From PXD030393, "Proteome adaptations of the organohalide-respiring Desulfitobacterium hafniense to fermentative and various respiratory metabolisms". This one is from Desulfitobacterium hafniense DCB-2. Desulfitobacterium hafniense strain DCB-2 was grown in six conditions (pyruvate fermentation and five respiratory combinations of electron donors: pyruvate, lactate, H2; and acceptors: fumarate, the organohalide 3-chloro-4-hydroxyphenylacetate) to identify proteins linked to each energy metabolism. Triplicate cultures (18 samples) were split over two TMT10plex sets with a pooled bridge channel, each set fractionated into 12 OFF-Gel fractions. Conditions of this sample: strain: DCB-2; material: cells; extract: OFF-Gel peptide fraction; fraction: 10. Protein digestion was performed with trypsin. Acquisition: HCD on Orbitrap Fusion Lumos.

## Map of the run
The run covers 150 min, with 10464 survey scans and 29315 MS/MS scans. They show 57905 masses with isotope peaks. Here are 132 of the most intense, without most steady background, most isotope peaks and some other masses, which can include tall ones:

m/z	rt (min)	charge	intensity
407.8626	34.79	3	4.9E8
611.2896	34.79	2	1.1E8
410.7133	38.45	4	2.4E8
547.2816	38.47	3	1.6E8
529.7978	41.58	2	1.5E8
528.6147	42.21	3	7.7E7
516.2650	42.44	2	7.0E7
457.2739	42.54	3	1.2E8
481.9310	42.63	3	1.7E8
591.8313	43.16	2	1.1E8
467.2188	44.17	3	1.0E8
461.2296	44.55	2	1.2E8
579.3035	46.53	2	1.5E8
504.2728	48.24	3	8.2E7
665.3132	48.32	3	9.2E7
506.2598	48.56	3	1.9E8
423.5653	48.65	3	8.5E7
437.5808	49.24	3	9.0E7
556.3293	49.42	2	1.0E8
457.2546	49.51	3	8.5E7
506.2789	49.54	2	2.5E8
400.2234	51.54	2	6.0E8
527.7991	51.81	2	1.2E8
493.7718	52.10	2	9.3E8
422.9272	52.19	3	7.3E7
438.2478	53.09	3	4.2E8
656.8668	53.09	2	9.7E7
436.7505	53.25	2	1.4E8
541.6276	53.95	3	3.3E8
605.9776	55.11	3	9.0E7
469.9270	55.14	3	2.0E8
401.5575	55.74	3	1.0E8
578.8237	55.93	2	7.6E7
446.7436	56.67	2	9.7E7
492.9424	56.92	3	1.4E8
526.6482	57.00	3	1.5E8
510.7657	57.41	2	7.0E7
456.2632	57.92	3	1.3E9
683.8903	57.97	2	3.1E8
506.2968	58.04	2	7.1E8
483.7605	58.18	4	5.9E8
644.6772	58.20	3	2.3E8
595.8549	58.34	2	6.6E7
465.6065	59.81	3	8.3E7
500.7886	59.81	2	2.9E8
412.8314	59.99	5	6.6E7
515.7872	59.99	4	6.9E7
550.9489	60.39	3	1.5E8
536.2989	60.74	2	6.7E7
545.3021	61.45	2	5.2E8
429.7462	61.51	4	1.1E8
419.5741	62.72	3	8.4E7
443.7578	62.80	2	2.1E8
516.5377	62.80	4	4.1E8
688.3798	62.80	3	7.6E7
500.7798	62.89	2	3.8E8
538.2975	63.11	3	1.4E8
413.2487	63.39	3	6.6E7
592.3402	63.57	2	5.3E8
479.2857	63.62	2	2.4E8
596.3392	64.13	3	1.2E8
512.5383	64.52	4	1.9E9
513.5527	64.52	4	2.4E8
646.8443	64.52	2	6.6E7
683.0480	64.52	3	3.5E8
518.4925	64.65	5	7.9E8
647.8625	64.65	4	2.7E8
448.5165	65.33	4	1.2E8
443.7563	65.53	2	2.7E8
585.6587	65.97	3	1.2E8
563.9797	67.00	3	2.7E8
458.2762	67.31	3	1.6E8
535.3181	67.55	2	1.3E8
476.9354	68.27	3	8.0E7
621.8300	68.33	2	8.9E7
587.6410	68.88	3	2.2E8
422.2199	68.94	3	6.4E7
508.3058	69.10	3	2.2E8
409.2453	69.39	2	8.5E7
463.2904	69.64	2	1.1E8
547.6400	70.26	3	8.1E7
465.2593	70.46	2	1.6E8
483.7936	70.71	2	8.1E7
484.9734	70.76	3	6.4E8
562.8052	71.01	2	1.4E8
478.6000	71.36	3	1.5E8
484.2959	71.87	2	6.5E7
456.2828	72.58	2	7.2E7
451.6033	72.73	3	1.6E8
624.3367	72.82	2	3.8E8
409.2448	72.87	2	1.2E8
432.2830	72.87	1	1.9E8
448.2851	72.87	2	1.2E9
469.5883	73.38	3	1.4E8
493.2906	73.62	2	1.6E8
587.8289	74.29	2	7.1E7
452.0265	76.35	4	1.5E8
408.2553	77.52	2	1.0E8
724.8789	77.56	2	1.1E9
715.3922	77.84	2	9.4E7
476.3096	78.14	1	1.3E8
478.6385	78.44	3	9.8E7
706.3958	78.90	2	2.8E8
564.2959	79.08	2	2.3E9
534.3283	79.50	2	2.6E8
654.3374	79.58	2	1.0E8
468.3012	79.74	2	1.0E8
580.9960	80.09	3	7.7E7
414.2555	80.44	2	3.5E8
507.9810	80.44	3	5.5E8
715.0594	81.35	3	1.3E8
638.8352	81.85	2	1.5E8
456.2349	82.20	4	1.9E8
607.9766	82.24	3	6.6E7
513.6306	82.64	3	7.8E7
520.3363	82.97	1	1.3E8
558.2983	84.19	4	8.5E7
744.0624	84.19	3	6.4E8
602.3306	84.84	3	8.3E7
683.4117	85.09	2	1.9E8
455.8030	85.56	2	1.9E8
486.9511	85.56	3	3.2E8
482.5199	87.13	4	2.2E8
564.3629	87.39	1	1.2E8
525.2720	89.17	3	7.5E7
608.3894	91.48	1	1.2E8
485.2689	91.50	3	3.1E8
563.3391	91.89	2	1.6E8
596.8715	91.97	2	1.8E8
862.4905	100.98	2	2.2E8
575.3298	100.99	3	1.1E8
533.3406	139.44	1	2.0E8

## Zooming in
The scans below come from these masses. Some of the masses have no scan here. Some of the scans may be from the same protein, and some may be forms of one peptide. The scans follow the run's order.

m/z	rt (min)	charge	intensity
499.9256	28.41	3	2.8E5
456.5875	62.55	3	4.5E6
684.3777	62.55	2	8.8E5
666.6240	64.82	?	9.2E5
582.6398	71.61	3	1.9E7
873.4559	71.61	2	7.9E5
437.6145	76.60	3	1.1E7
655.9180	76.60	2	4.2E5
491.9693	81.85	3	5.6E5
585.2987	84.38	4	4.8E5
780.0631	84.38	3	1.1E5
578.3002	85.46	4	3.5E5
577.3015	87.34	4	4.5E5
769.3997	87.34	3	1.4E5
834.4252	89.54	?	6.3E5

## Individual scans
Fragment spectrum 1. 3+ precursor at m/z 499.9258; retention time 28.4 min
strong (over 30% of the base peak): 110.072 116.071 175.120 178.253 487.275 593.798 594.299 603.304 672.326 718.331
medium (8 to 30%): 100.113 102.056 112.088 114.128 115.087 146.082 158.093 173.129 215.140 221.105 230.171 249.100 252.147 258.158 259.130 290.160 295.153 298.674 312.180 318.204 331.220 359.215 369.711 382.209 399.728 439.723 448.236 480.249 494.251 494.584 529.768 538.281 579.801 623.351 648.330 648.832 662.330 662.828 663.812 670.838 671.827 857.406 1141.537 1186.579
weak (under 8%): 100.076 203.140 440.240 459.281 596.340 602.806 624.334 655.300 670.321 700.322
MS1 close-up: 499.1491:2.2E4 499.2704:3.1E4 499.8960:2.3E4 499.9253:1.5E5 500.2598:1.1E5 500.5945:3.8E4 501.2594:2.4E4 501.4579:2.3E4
Annotation: y(1) +R (175.120); y(2) +H (312.180); y(3) +Q (440.240); y(4) +Y (603.304); y(5) +D (718.331); b(1) +[TMT6plex]-E (359.215); b(2) +Q (487.275); b(3) +H (624.334); b(5)++ +RD (448.236); b(6)++ +Y (529.768); b(7) +Q (1186.579); b(7)++ (593.798); b(8)++ +H (662.330); y(1)-NH3 (158.093); y(2)-NH3 (295.153); y(5)-H2O (700.322); y(6)-NH3 (857.406); b(4)-NH3++ (382.209); b(5)-NH3++ (439.723); a(1) (331.220); a(2) (459.281); a(3) (596.340); prec-NH3+++ (494.251); imm(E) (102.056); imm(H) (110.072); imm(R-NH3) (112.088); cleaved tag (230.171); b(7)++ M+1 (594.299); b(8)++ M+1 (662.828)
Sequences that fit:
- [TMT6plex]-EQHRDYQHR | 0.99
Source protein: CO-methylating acetyl-CoA synthase (Dhaf_2797, B8FXA2)

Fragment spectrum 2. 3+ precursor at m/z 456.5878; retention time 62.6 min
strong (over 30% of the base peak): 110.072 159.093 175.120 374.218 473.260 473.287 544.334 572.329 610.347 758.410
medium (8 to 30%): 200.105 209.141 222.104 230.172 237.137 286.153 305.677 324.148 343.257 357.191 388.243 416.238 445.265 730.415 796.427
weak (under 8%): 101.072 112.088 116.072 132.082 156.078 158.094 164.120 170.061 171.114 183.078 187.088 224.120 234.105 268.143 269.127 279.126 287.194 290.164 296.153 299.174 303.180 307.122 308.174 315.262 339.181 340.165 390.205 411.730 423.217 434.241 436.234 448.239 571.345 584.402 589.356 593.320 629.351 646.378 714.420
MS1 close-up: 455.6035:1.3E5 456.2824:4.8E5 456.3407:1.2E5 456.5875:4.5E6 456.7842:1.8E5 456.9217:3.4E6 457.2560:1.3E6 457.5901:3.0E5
Annotation: y(1) +R (175.120); y(2) +Q (303.180); y(3) +A (374.218); y(4) +V (473.287); y(5) +H (610.347); y(5)++ (305.677); y(6) +W (796.427); b(1) +[TMT6plex]-G (287.194); b(2) +E (416.238); b(3) +G (473.260); b(4) +V (572.329); b(5) +W (758.410); b(6)++ +H (448.239); y(1)-NH3 (158.094); y(2)-NH3 (286.153); y(3)-NH3 (357.191); y(5)-NH3 (593.320); y(6)-NH3++ (390.205); a(2) (388.243); a(3) (445.265); a(4) (544.334); a(5) (730.415); internal VA (171.114); internal AQ (200.105); internal HV-CO (209.141); internal HV (237.137); internal WH-CO (296.153); internal VAQ (299.174); internal HVA (308.174); internal WH (324.148); internal VWH (423.217); internal HVAQ (436.234); imm(Q) (101.072); imm(H) (110.072); imm(R-NH3) (112.088); imm(W) (159.093); cleaved tag (230.172)
Sequences that fit:
- [TMT6plex]-GEGVWHVAQR | 0.99
Source protein: CO-methylating acetyl-CoA synthase (Dhaf_2797, B8FXA2)

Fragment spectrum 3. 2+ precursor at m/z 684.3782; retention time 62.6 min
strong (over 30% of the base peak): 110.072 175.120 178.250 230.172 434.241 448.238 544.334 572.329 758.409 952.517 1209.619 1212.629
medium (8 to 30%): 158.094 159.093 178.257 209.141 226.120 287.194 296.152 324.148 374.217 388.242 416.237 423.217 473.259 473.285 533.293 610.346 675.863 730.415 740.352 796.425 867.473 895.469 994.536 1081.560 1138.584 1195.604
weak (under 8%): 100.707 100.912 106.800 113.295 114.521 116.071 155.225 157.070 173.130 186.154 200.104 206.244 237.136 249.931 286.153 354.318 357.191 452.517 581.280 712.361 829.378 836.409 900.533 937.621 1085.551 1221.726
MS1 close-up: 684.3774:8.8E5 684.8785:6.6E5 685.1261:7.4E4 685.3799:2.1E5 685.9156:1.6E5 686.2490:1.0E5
Same neutral mass as scan 2, in a different charge state and at about the same time. Shared peaks include scan 2's b(4), b(5), b(6)++, y(1), y(3), y(4), y(5) and y(6).
Annotation: y(1) +R (175.120); y(3) +AQ (374.217); y(4) +V (473.285); y(5) +H (610.346); y(6) +W (796.425); y(8) +GV (952.517); y(9) +E (1081.560); b(1) +[TMT6plex]-G (287.194); b(2) +E (416.237); b(3) +G (473.259); b(4) +V (572.329); b(5) +W (758.409); b(6) +H (895.469); b(6)++ (448.238); b(7) +V (994.536); b(8)++ +A (533.293); y(1)-NH3 (158.094); y(2)-NH3 (286.153); y(3)-NH3 (357.191); a(2) (388.242); a(4) (544.334); a(5) (730.415); a(6) (867.473); prec-NH3++ (675.863); internal AQ (200.104); internal HV-CO (209.141); internal HV (237.136); internal WH-CO (296.152); internal WH (324.148); internal VWH (423.217); imm(H) (110.072); imm(W) (159.093); cleaved tag (230.172)
Sequences that fit:
- [TMT6plex]-GEGVWHVAQR | 0.99
Source protein: CO-methylating acetyl-CoA synthase (Dhaf_2797, B8FXA2)

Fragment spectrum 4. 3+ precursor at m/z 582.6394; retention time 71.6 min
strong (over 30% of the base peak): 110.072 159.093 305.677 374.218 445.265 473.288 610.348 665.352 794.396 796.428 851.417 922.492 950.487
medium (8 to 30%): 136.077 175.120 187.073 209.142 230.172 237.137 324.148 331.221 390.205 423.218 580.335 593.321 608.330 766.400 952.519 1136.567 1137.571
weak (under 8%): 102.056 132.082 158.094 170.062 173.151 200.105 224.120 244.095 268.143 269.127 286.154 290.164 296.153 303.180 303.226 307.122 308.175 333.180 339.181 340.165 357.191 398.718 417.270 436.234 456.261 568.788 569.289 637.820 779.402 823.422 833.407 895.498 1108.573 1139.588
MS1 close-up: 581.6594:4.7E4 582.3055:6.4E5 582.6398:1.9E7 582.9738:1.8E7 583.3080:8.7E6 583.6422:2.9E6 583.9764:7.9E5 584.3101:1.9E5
Against scan 3, the neutral mass is about 378.15 Da heavier. Shared peaks include that scan's y(1), y(3), y(4), y(5), y(6) and y(8). Moved by the same mass: scan 3's b(1) to 665.352 (b(4) here), b(2) to 794.396 (b(5) here), b(3) to 851.417 (b(6) here), b(4) to 950.487 (b(7) here), b(5) to 1136.567 (b(8) here).
Annotation: y(1) +R (175.120); y(2) +Q (303.180); y(3) +A (374.218); y(4) +V (473.288); y(5) +H (610.348); y(5)++ (305.677); y(6) +W (796.428); y(6)++ (398.718); y(7) +V (895.498); y(8) +G (952.519); b(1) +[TMT6plex]-T (331.221); b(2) +N (445.265); b(3) +Y (608.330); b(4) +G (665.352); b(5) +E (794.396); b(6) +G (851.417); b(7) +V (950.487); b(8) +W (1136.567); y(1)-NH3 (158.094); y(2)-NH3 (286.154); y(3)-NH3 (357.191); y(4)-NH3 (456.261); y(5)-NH3 (593.321); y(6)-NH3 (779.402); y(6)-NH3++ (390.205); b(6)-H2O (833.407); a(1) (303.226); a(2) (417.270); a(3) (580.335); a(5) (766.400); a(6) (823.422); a(7) (922.492); a(8) (1108.573); internal GE (187.073); internal AQ (200.105); internal HV-CO (209.142); internal HV (237.137); internal GEG (244.095); internal WH-CO (296.153); internal HVA (308.175); internal WH (324.148); internal VWH (423.218); internal HVAQ (436.234); imm(E) (102.056); imm(H) (110.072); imm(Y) (136.077); imm(W) (159.093); cleaved tag (230.172); b(8) M+1 (1137.571)
Sequences that fit:
- [TMT6plex]-TNYGEGVWHVAQR | 0.99
Source protein: CO-methylating acetyl-CoA synthase (Dhaf_2797, B8FXA2)

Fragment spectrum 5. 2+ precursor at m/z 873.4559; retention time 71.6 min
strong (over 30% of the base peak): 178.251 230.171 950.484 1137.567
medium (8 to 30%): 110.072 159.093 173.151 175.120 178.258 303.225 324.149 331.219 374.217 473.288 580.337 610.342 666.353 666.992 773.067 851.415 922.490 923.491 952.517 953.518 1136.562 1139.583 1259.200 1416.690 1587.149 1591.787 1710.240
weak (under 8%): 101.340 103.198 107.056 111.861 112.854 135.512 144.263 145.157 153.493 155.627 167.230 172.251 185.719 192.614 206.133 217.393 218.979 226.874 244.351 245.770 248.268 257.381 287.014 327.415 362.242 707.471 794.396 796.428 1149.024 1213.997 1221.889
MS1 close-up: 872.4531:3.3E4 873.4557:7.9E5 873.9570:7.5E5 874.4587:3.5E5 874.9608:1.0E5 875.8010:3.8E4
Same neutral mass as scan 4, in a different charge state and at about the same time. The peaks in common include scan 4's b(7), b(8), y(1), y(3), y(4), y(5), y(6) and y(8).
Annotation: y(1) +R (175.120); y(3) +AQ (374.217); y(4) +V (473.288); y(5) +H (610.342); y(6) +W (796.428); y(8) +GV (952.517); b(1) +[TMT6plex]-T (331.219); b(5) (794.396); b(6) +G (851.415); b(7) +V (950.484); b(8) +W (1136.562); a(1) (303.225); a(3) (580.337); a(7) (922.490); imm(H) (110.072); imm(W) (159.093); cleaved tag (230.171); a(7) M+1 (923.491)
Sequences that fit:
- [TMT6plex]-TNYGEGVWHVAQR | 0.99
Source protein: CO-methylating acetyl-CoA synthase (Dhaf_2797, B8FXA2)

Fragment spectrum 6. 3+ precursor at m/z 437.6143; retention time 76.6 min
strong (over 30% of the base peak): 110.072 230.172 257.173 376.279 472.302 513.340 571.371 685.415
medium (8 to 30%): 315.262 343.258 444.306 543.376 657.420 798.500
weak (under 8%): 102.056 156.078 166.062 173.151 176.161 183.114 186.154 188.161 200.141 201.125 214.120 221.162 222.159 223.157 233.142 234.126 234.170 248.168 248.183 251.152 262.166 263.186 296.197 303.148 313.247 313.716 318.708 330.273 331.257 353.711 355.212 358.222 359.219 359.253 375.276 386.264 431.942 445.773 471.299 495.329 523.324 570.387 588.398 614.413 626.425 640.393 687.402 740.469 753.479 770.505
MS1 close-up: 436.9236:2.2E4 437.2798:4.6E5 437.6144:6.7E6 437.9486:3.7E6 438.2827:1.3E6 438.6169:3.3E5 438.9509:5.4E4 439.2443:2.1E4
Annotation: y(1) +K[TMT6plex] (376.279); y(2) +H (513.340); y(2)++ (257.173); y(3) +L (626.425); y(3)++ (313.716); y(4) +N (740.469); b(1) +[TMT6plex]-L (343.258); b(2) +E (472.302); b(3) +V (571.371); b(4) +N (685.415); b(5) +L (798.500); y(1)-NH3 (359.253); y(2)-H2O (495.329); a(1) (315.262); a(2) (444.306); a(3) (543.376); a(4) (657.420); a(5) (770.505); prec-NH3+++ (431.942); internal VN (214.120); internal LH-CO (223.157); internal LH (251.152); imm(E) (102.056); imm(H) (110.072); cleaved tag (230.172)
Sequences that fit:
- [TMT6plex]-LEVNLHK[TMT6plex] | 0.99
Source protein: Anaerobic ribonucleoside-triphosphate reductase (Dhaf_0351, B8G1P5)

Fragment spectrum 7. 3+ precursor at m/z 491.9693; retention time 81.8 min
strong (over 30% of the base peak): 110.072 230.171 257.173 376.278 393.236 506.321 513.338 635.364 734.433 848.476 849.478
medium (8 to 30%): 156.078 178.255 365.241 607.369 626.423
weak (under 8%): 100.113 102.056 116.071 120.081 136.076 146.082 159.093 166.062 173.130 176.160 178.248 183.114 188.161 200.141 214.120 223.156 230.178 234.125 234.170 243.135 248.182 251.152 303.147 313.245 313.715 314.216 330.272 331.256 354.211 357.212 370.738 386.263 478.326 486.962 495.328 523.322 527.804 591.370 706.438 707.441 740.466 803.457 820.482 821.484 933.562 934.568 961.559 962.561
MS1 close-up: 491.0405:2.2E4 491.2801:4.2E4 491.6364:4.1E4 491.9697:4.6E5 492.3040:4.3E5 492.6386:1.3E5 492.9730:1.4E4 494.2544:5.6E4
Compared with scan 6, this peptide measures about 163.07 Da heavier. Shared peaks include that scan's y(1), y(2), y(2)++, y(3), y(3)++ and y(4). Moved by the same mass: that scan's b(1) to 506.321 (b(2) here), b(2) to 635.364 (b(3) here), b(3) to 734.433 (b(4) here), b(4) to 848.476 (b(5) here), b(5) to 961.559 (b(6) here).
Annotation: y(1) +K[TMT6plex] (376.278); y(2) +H (513.338); y(2)++ (257.173); y(3) +L (626.423); y(3)++ (313.715); y(4) +N (740.466); y(4)++ (370.738); b(1) +[TMT6plex]-Y (393.236); b(2) +L (506.321); b(3) +E (635.364); b(4) +V (734.433); b(5) +N (848.476); b(6) +L (961.559); y(2)-H2O (495.328); a(1) (365.241); a(2) (478.326); a(3) (607.369); a(4) (706.438); a(5) (820.482); a(6) (933.562); internal VN (214.120); internal LH-CO (223.156); internal LE (243.135); internal LH (251.152); imm(E) (102.056); imm(H) (110.072); imm(Y) (136.076); cleaved tag (230.171); a(5) M+1 (821.484); b(5) M+1 (849.478)
Sequences that fit:
- [TMT6plex]-YLEVNLHK[TMT6plex] | 0.99
Source protein: Anaerobic ribonucleoside-triphosphate reductase (Dhaf_0351, B8G1P5)

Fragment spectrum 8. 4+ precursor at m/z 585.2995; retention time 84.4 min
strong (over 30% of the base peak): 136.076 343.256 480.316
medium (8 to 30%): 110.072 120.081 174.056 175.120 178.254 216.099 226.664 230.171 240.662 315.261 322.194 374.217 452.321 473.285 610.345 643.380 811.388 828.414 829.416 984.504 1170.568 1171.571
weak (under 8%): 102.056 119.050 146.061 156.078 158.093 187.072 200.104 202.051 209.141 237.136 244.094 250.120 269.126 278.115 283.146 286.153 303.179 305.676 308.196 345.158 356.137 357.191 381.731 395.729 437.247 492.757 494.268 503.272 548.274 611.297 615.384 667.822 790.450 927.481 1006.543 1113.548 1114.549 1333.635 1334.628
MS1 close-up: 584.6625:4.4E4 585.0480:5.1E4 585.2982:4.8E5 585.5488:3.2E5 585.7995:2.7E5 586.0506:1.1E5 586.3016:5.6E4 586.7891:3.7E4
Compared with scan 5, the neutral mass is about 592.27 Da heavier. The peaks in common include that scan's y(1), y(3), y(4) and y(5).
Annotation: y(1) +R (175.120); y(2) +Q (303.179); y(3) +A (374.217); y(4) +V (473.285); y(5) +H (610.345); y(5)++ (305.676); y(6) +W[Dioxidation] (828.414); y(7) +V (927.481); y(8) +G (984.504); y(8)++ (492.757); y(9) +E (1113.548); y(10) +G (1170.568); y(11) +Y (1333.635); b(1) +[TMT6plex]-I (343.256); b(2) +H (480.316); b(2)++ (240.662); b(3) +Y (643.380); b(3)++ (322.194); b(4) +F (790.450); b(4)++ (395.729); b(6)++ +TN (503.272); y(1)-NH3 (158.093); y(2)-NH3 (286.153); y(3)-NH3 (357.191); y(6)-NH3 (811.388); y(9)-H2O++ (548.274); b(5)-H2O++ (437.247); b(6)-H2O++ (494.268); a(1) (315.261); a(2) (452.321); a(3) (615.384); internal GE (187.072); internal AQ (200.104); internal HV-CO (209.141); internal TN (216.099); internal HV (237.136); internal GEG (244.094); internal NY-CO (250.120); internal NY (278.115); internal W[Dioxidation]H (356.137); imm(E) (102.056); imm(H) (110.072); imm(F) (120.081); imm(Y) (136.076); cleaved tag (230.171); y(10) M+1 (1171.571); y(11) M+1 (1334.628)
Sequences that fit:
- [TMT6plex]-IHYFTNYGEGVW[Dioxidation]HVAQR | 0.90
Source protein: CO-methylating acetyl-CoA synthase (Dhaf_2797, B8FXA2)

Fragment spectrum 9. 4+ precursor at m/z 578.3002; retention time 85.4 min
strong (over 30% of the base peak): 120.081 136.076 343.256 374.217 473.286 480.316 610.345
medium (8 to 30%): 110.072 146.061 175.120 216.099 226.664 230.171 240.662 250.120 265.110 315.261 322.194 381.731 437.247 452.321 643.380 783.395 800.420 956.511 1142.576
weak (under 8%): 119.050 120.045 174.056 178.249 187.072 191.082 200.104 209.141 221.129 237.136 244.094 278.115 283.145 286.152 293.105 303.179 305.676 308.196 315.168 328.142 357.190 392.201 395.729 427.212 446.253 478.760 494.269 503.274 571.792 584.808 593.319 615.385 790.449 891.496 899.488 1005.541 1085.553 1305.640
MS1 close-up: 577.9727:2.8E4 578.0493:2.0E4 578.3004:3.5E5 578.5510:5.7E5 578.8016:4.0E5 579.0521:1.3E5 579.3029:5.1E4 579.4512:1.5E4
Against scan 8, the neutral mass is about 28.00 Da lighter. Shared peaks include scan 8's b(4)++, b(6)++, y(1), y(2), y(3), y(4), y(5) and y(5)++. Moved by the same mass, divided by the ion's charge: scan 8's y(6) to 800.420, y(7) to 899.488, y(8) to 956.511, y(8)++ to 478.760, y(9) to 1085.553.
Annotation: y(1) +R (175.120); y(2) +Q (303.179); y(3) +A (374.217); y(4) +V (473.286); y(5) +H (610.345); y(5)++ (305.676); y(6) +W[Trp->Kynurenin] (800.420); y(7) +V (899.488); y(8) +G (956.511); y(8)++ (478.760); y(9) +E (1085.553); y(10) +G (1142.576); y(10)++ (571.792); y(11) +Y (1305.640); b(1) +[TMT6plex]-I (343.256); b(2) +H (480.316); b(2)++ (240.662); b(3) +Y (643.380); b(3)++ (322.194); b(4) +F (790.449); b(4)++ (395.729); b(5) +T (891.496); b(5)++ (446.253); b(6) +N (1005.541); b(6)++ (503.274); b(7)++ +Y (584.808); y(2)-NH3 (286.152); y(3)-NH3 (357.190); y(5)-NH3 (593.319); y(6)-NH3 (783.395); y(6)-NH3++ (392.201); b(5)-H2O++ (437.247); b(6)-H2O++ (494.269); a(1) (315.261); a(2) (452.321); a(3) (615.385); internal GE (187.072); internal AQ (200.104); internal HV-CO (209.141); internal TN (216.099); internal HV (237.136); internal GEG (244.094); internal NY-CO (250.120); internal NY (278.115); internal W[Trp->Kynurenin]H (328.142); internal VW[Trp->Kynurenin]H (427.212); imm(H) (110.072); imm(F) (120.081); imm(Y) (136.076); cleaved tag (230.171)
Sequences that fit:
- [TMT6plex]-IHYFTNYGEGVW[Trp->Kynurenin]HVAQR | 0.90
Source protein: CO-methylating acetyl-CoA synthase (Dhaf_2797, B8FXA2)

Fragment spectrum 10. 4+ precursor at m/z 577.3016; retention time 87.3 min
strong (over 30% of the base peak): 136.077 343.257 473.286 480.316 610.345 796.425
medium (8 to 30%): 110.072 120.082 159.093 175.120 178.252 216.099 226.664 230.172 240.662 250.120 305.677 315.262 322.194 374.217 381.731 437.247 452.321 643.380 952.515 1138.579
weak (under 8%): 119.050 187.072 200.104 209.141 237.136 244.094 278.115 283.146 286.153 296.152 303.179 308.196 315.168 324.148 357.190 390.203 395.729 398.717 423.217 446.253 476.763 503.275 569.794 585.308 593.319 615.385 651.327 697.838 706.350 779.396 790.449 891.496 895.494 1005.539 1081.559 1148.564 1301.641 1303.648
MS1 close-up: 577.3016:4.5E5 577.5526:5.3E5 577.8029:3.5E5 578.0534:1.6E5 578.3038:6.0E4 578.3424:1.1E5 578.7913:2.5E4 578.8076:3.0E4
Compared with scan 9, this peptide measures about 3.99 Da lighter. Recurring here: that scan's b(6), b(6)++, y(1), y(2), y(3), y(4), y(5) and y(5)++. Moved by the same mass, divided by the ion's charge: that scan's y(6) to 796.425, y(7) to 895.494, y(8) to 952.515, y(8)++ to 476.763, y(9) to 1081.559.
Annotation: y(1) +R (175.120); y(2) +Q (303.179); y(3) +A (374.217); y(4) +V (473.286); y(5) +H (610.345); y(5)++ (305.677); y(6) +W (796.425); y(6)++ (398.717); y(7) +V (895.494); y(8) +G (952.515); y(8)++ (476.763); y(9) +E (1081.559); y(10) +G (1138.579); y(10)++ (569.794); y(11) +Y (1301.641); y(11)++ (651.327); b(1) +[TMT6plex]-I (343.257); b(2) +H (480.316); b(2)++ (240.662); b(3) +Y (643.380); b(3)++ (322.194); b(4) +F (790.449); b(4)++ (395.729); b(5) +T (891.496); b(5)++ (446.253); b(6) +N (1005.539); b(6)++ (503.275); b(10)++ (706.350); y(2)-NH3 (286.153); y(3)-NH3 (357.190); y(5)-NH3 (593.319); y(6)-NH3 (779.396); y(6)-NH3++ (390.203); b(5)-H2O++ (437.247); b(10)-NH3++ (697.838); a(1) (315.262); a(2) (452.321); a(3) (615.385); internal GE (187.072); internal AQ (200.104); internal HV-CO (209.141); internal TN (216.099); internal HV (237.136); internal GEG (244.094); internal NY-CO (250.120); internal NY (278.115); internal WH-CO (296.152); internal WH (324.148); internal VWH (423.217); imm(H) (110.072); imm(F) (120.082); imm(Y) (136.077); imm(W) (159.093); cleaved tag (230.172)
Sequences that fit:
- [TMT6plex]-IHYFTNYGEGVWHVAQR | 0.99
Source protein: CO-methylating acetyl-CoA synthase (Dhaf_2797, B8FXA2)

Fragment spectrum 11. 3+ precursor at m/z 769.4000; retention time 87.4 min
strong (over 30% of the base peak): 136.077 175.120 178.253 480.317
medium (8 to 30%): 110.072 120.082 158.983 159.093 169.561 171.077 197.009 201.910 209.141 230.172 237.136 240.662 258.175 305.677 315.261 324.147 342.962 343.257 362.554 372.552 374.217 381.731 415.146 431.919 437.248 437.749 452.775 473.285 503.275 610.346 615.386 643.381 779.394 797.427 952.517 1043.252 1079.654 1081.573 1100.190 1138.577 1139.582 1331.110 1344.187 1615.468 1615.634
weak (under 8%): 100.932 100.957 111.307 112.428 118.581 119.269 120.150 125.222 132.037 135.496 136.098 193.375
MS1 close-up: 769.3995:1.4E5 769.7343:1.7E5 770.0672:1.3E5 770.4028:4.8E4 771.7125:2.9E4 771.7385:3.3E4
The same neutral mass as scan 10, at another charge and at about the same time. Recurring here: scan 10's b(6)++, y(1), y(3), y(4), y(5), y(5)++, y(8) and y(10).
Annotation: y(1) +R (175.120); y(3) +AQ (374.217); y(4) +V (473.285); y(5) +H (610.346); y(5)++ (305.677); y(8) +GVW (952.517); y(10) +GE (1138.577); b(1) +[TMT6plex]-I (343.257); b(2) +H (480.317); b(2)++ (240.662); b(3) +Y (643.381); b(6)++ +FTN (503.275); y(6)-NH3 (779.394); b(5)-H2O++ (437.248); a(1) (315.261); a(3) (615.386); internal HV-CO (209.141); internal HV (237.136); internal WH (324.147); imm(H) (110.072); imm(F) (120.082); imm(Y) (136.077); imm(W) (159.093); cleaved tag (230.172); y(10) M+1 (1139.582)
Sequences that fit:
- [TMT6plex]-IHYFTNYGEGVWHVAQR | 0.99
Source protein: CO-methylating acetyl-CoA synthase (Dhaf_2797, B8FXA2)

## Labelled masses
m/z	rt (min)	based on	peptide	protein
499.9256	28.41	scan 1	[TMT6plex]-EQHRDYQHR	CO-methylating acetyl-CoA synthase (B8FXA2)
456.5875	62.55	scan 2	[TMT6plex]-GEGVWHVAQR	CO-methylating acetyl-CoA synthase (B8FXA2)
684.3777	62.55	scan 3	[TMT6plex]-GEGVWHVAQR	CO-methylating acetyl-CoA synthase (B8FXA2)
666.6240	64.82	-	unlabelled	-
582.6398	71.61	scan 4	[TMT6plex]-TNYGEGVWHVAQR	CO-methylating acetyl-CoA synthase (B8FXA2)
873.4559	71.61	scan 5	[TMT6plex]-TNYGEGVWHVAQR	CO-methylating acetyl-CoA synthase (B8FXA2)
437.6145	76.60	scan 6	[TMT6plex]-LEVNLHK[TMT6plex]	Anaerobic ribonucleoside-triphosphate reductase (B8G1P5)
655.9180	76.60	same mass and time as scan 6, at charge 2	[TMT6plex]-LEVNLHK[TMT6plex]	Anaerobic ribonucleoside-triphosphate reductase (B8G1P5)
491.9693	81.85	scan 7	[TMT6plex]-YLEVNLHK[TMT6plex]	Anaerobic ribonucleoside-triphosphate reductase (B8G1P5)
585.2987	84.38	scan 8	[TMT6plex]-IHYFTNYGEGVW[Dioxidation]HVAQR	CO-methylating acetyl-CoA synthase (B8FXA2)
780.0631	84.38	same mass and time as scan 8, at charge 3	[TMT6plex]-IHYFTNYGEGVW[Dioxidation]HVAQR	CO-methylating acetyl-CoA synthase (B8FXA2)
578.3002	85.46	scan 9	[TMT6plex]-IHYFTNYGEGVW[Trp->Kynurenin]HVAQR	CO-methylating acetyl-CoA synthase (B8FXA2)
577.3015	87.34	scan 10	[TMT6plex]-IHYFTNYGEGVWHVAQR	CO-methylating acetyl-CoA synthase (B8FXA2)
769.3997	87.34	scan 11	[TMT6plex]-IHYFTNYGEGVWHVAQR	CO-methylating acetyl-CoA synthase (B8FXA2)
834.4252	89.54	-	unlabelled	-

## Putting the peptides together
- Scans 1, 2, 3, 4, 5, 8, 9, 10 and 11: 4 peptides of CO-methylating acetyl-CoA synthase (Dhaf_2797, B8FXA2). These scans cover residues 235-243 and 404-420 of its 726 residues.
- Scans 6 and 7: 2 peptides of Anaerobic ribonucleoside-triphosphate reductase (Dhaf_0351, B8G1P5). These scans cover residues 49-56 of its 789 residues.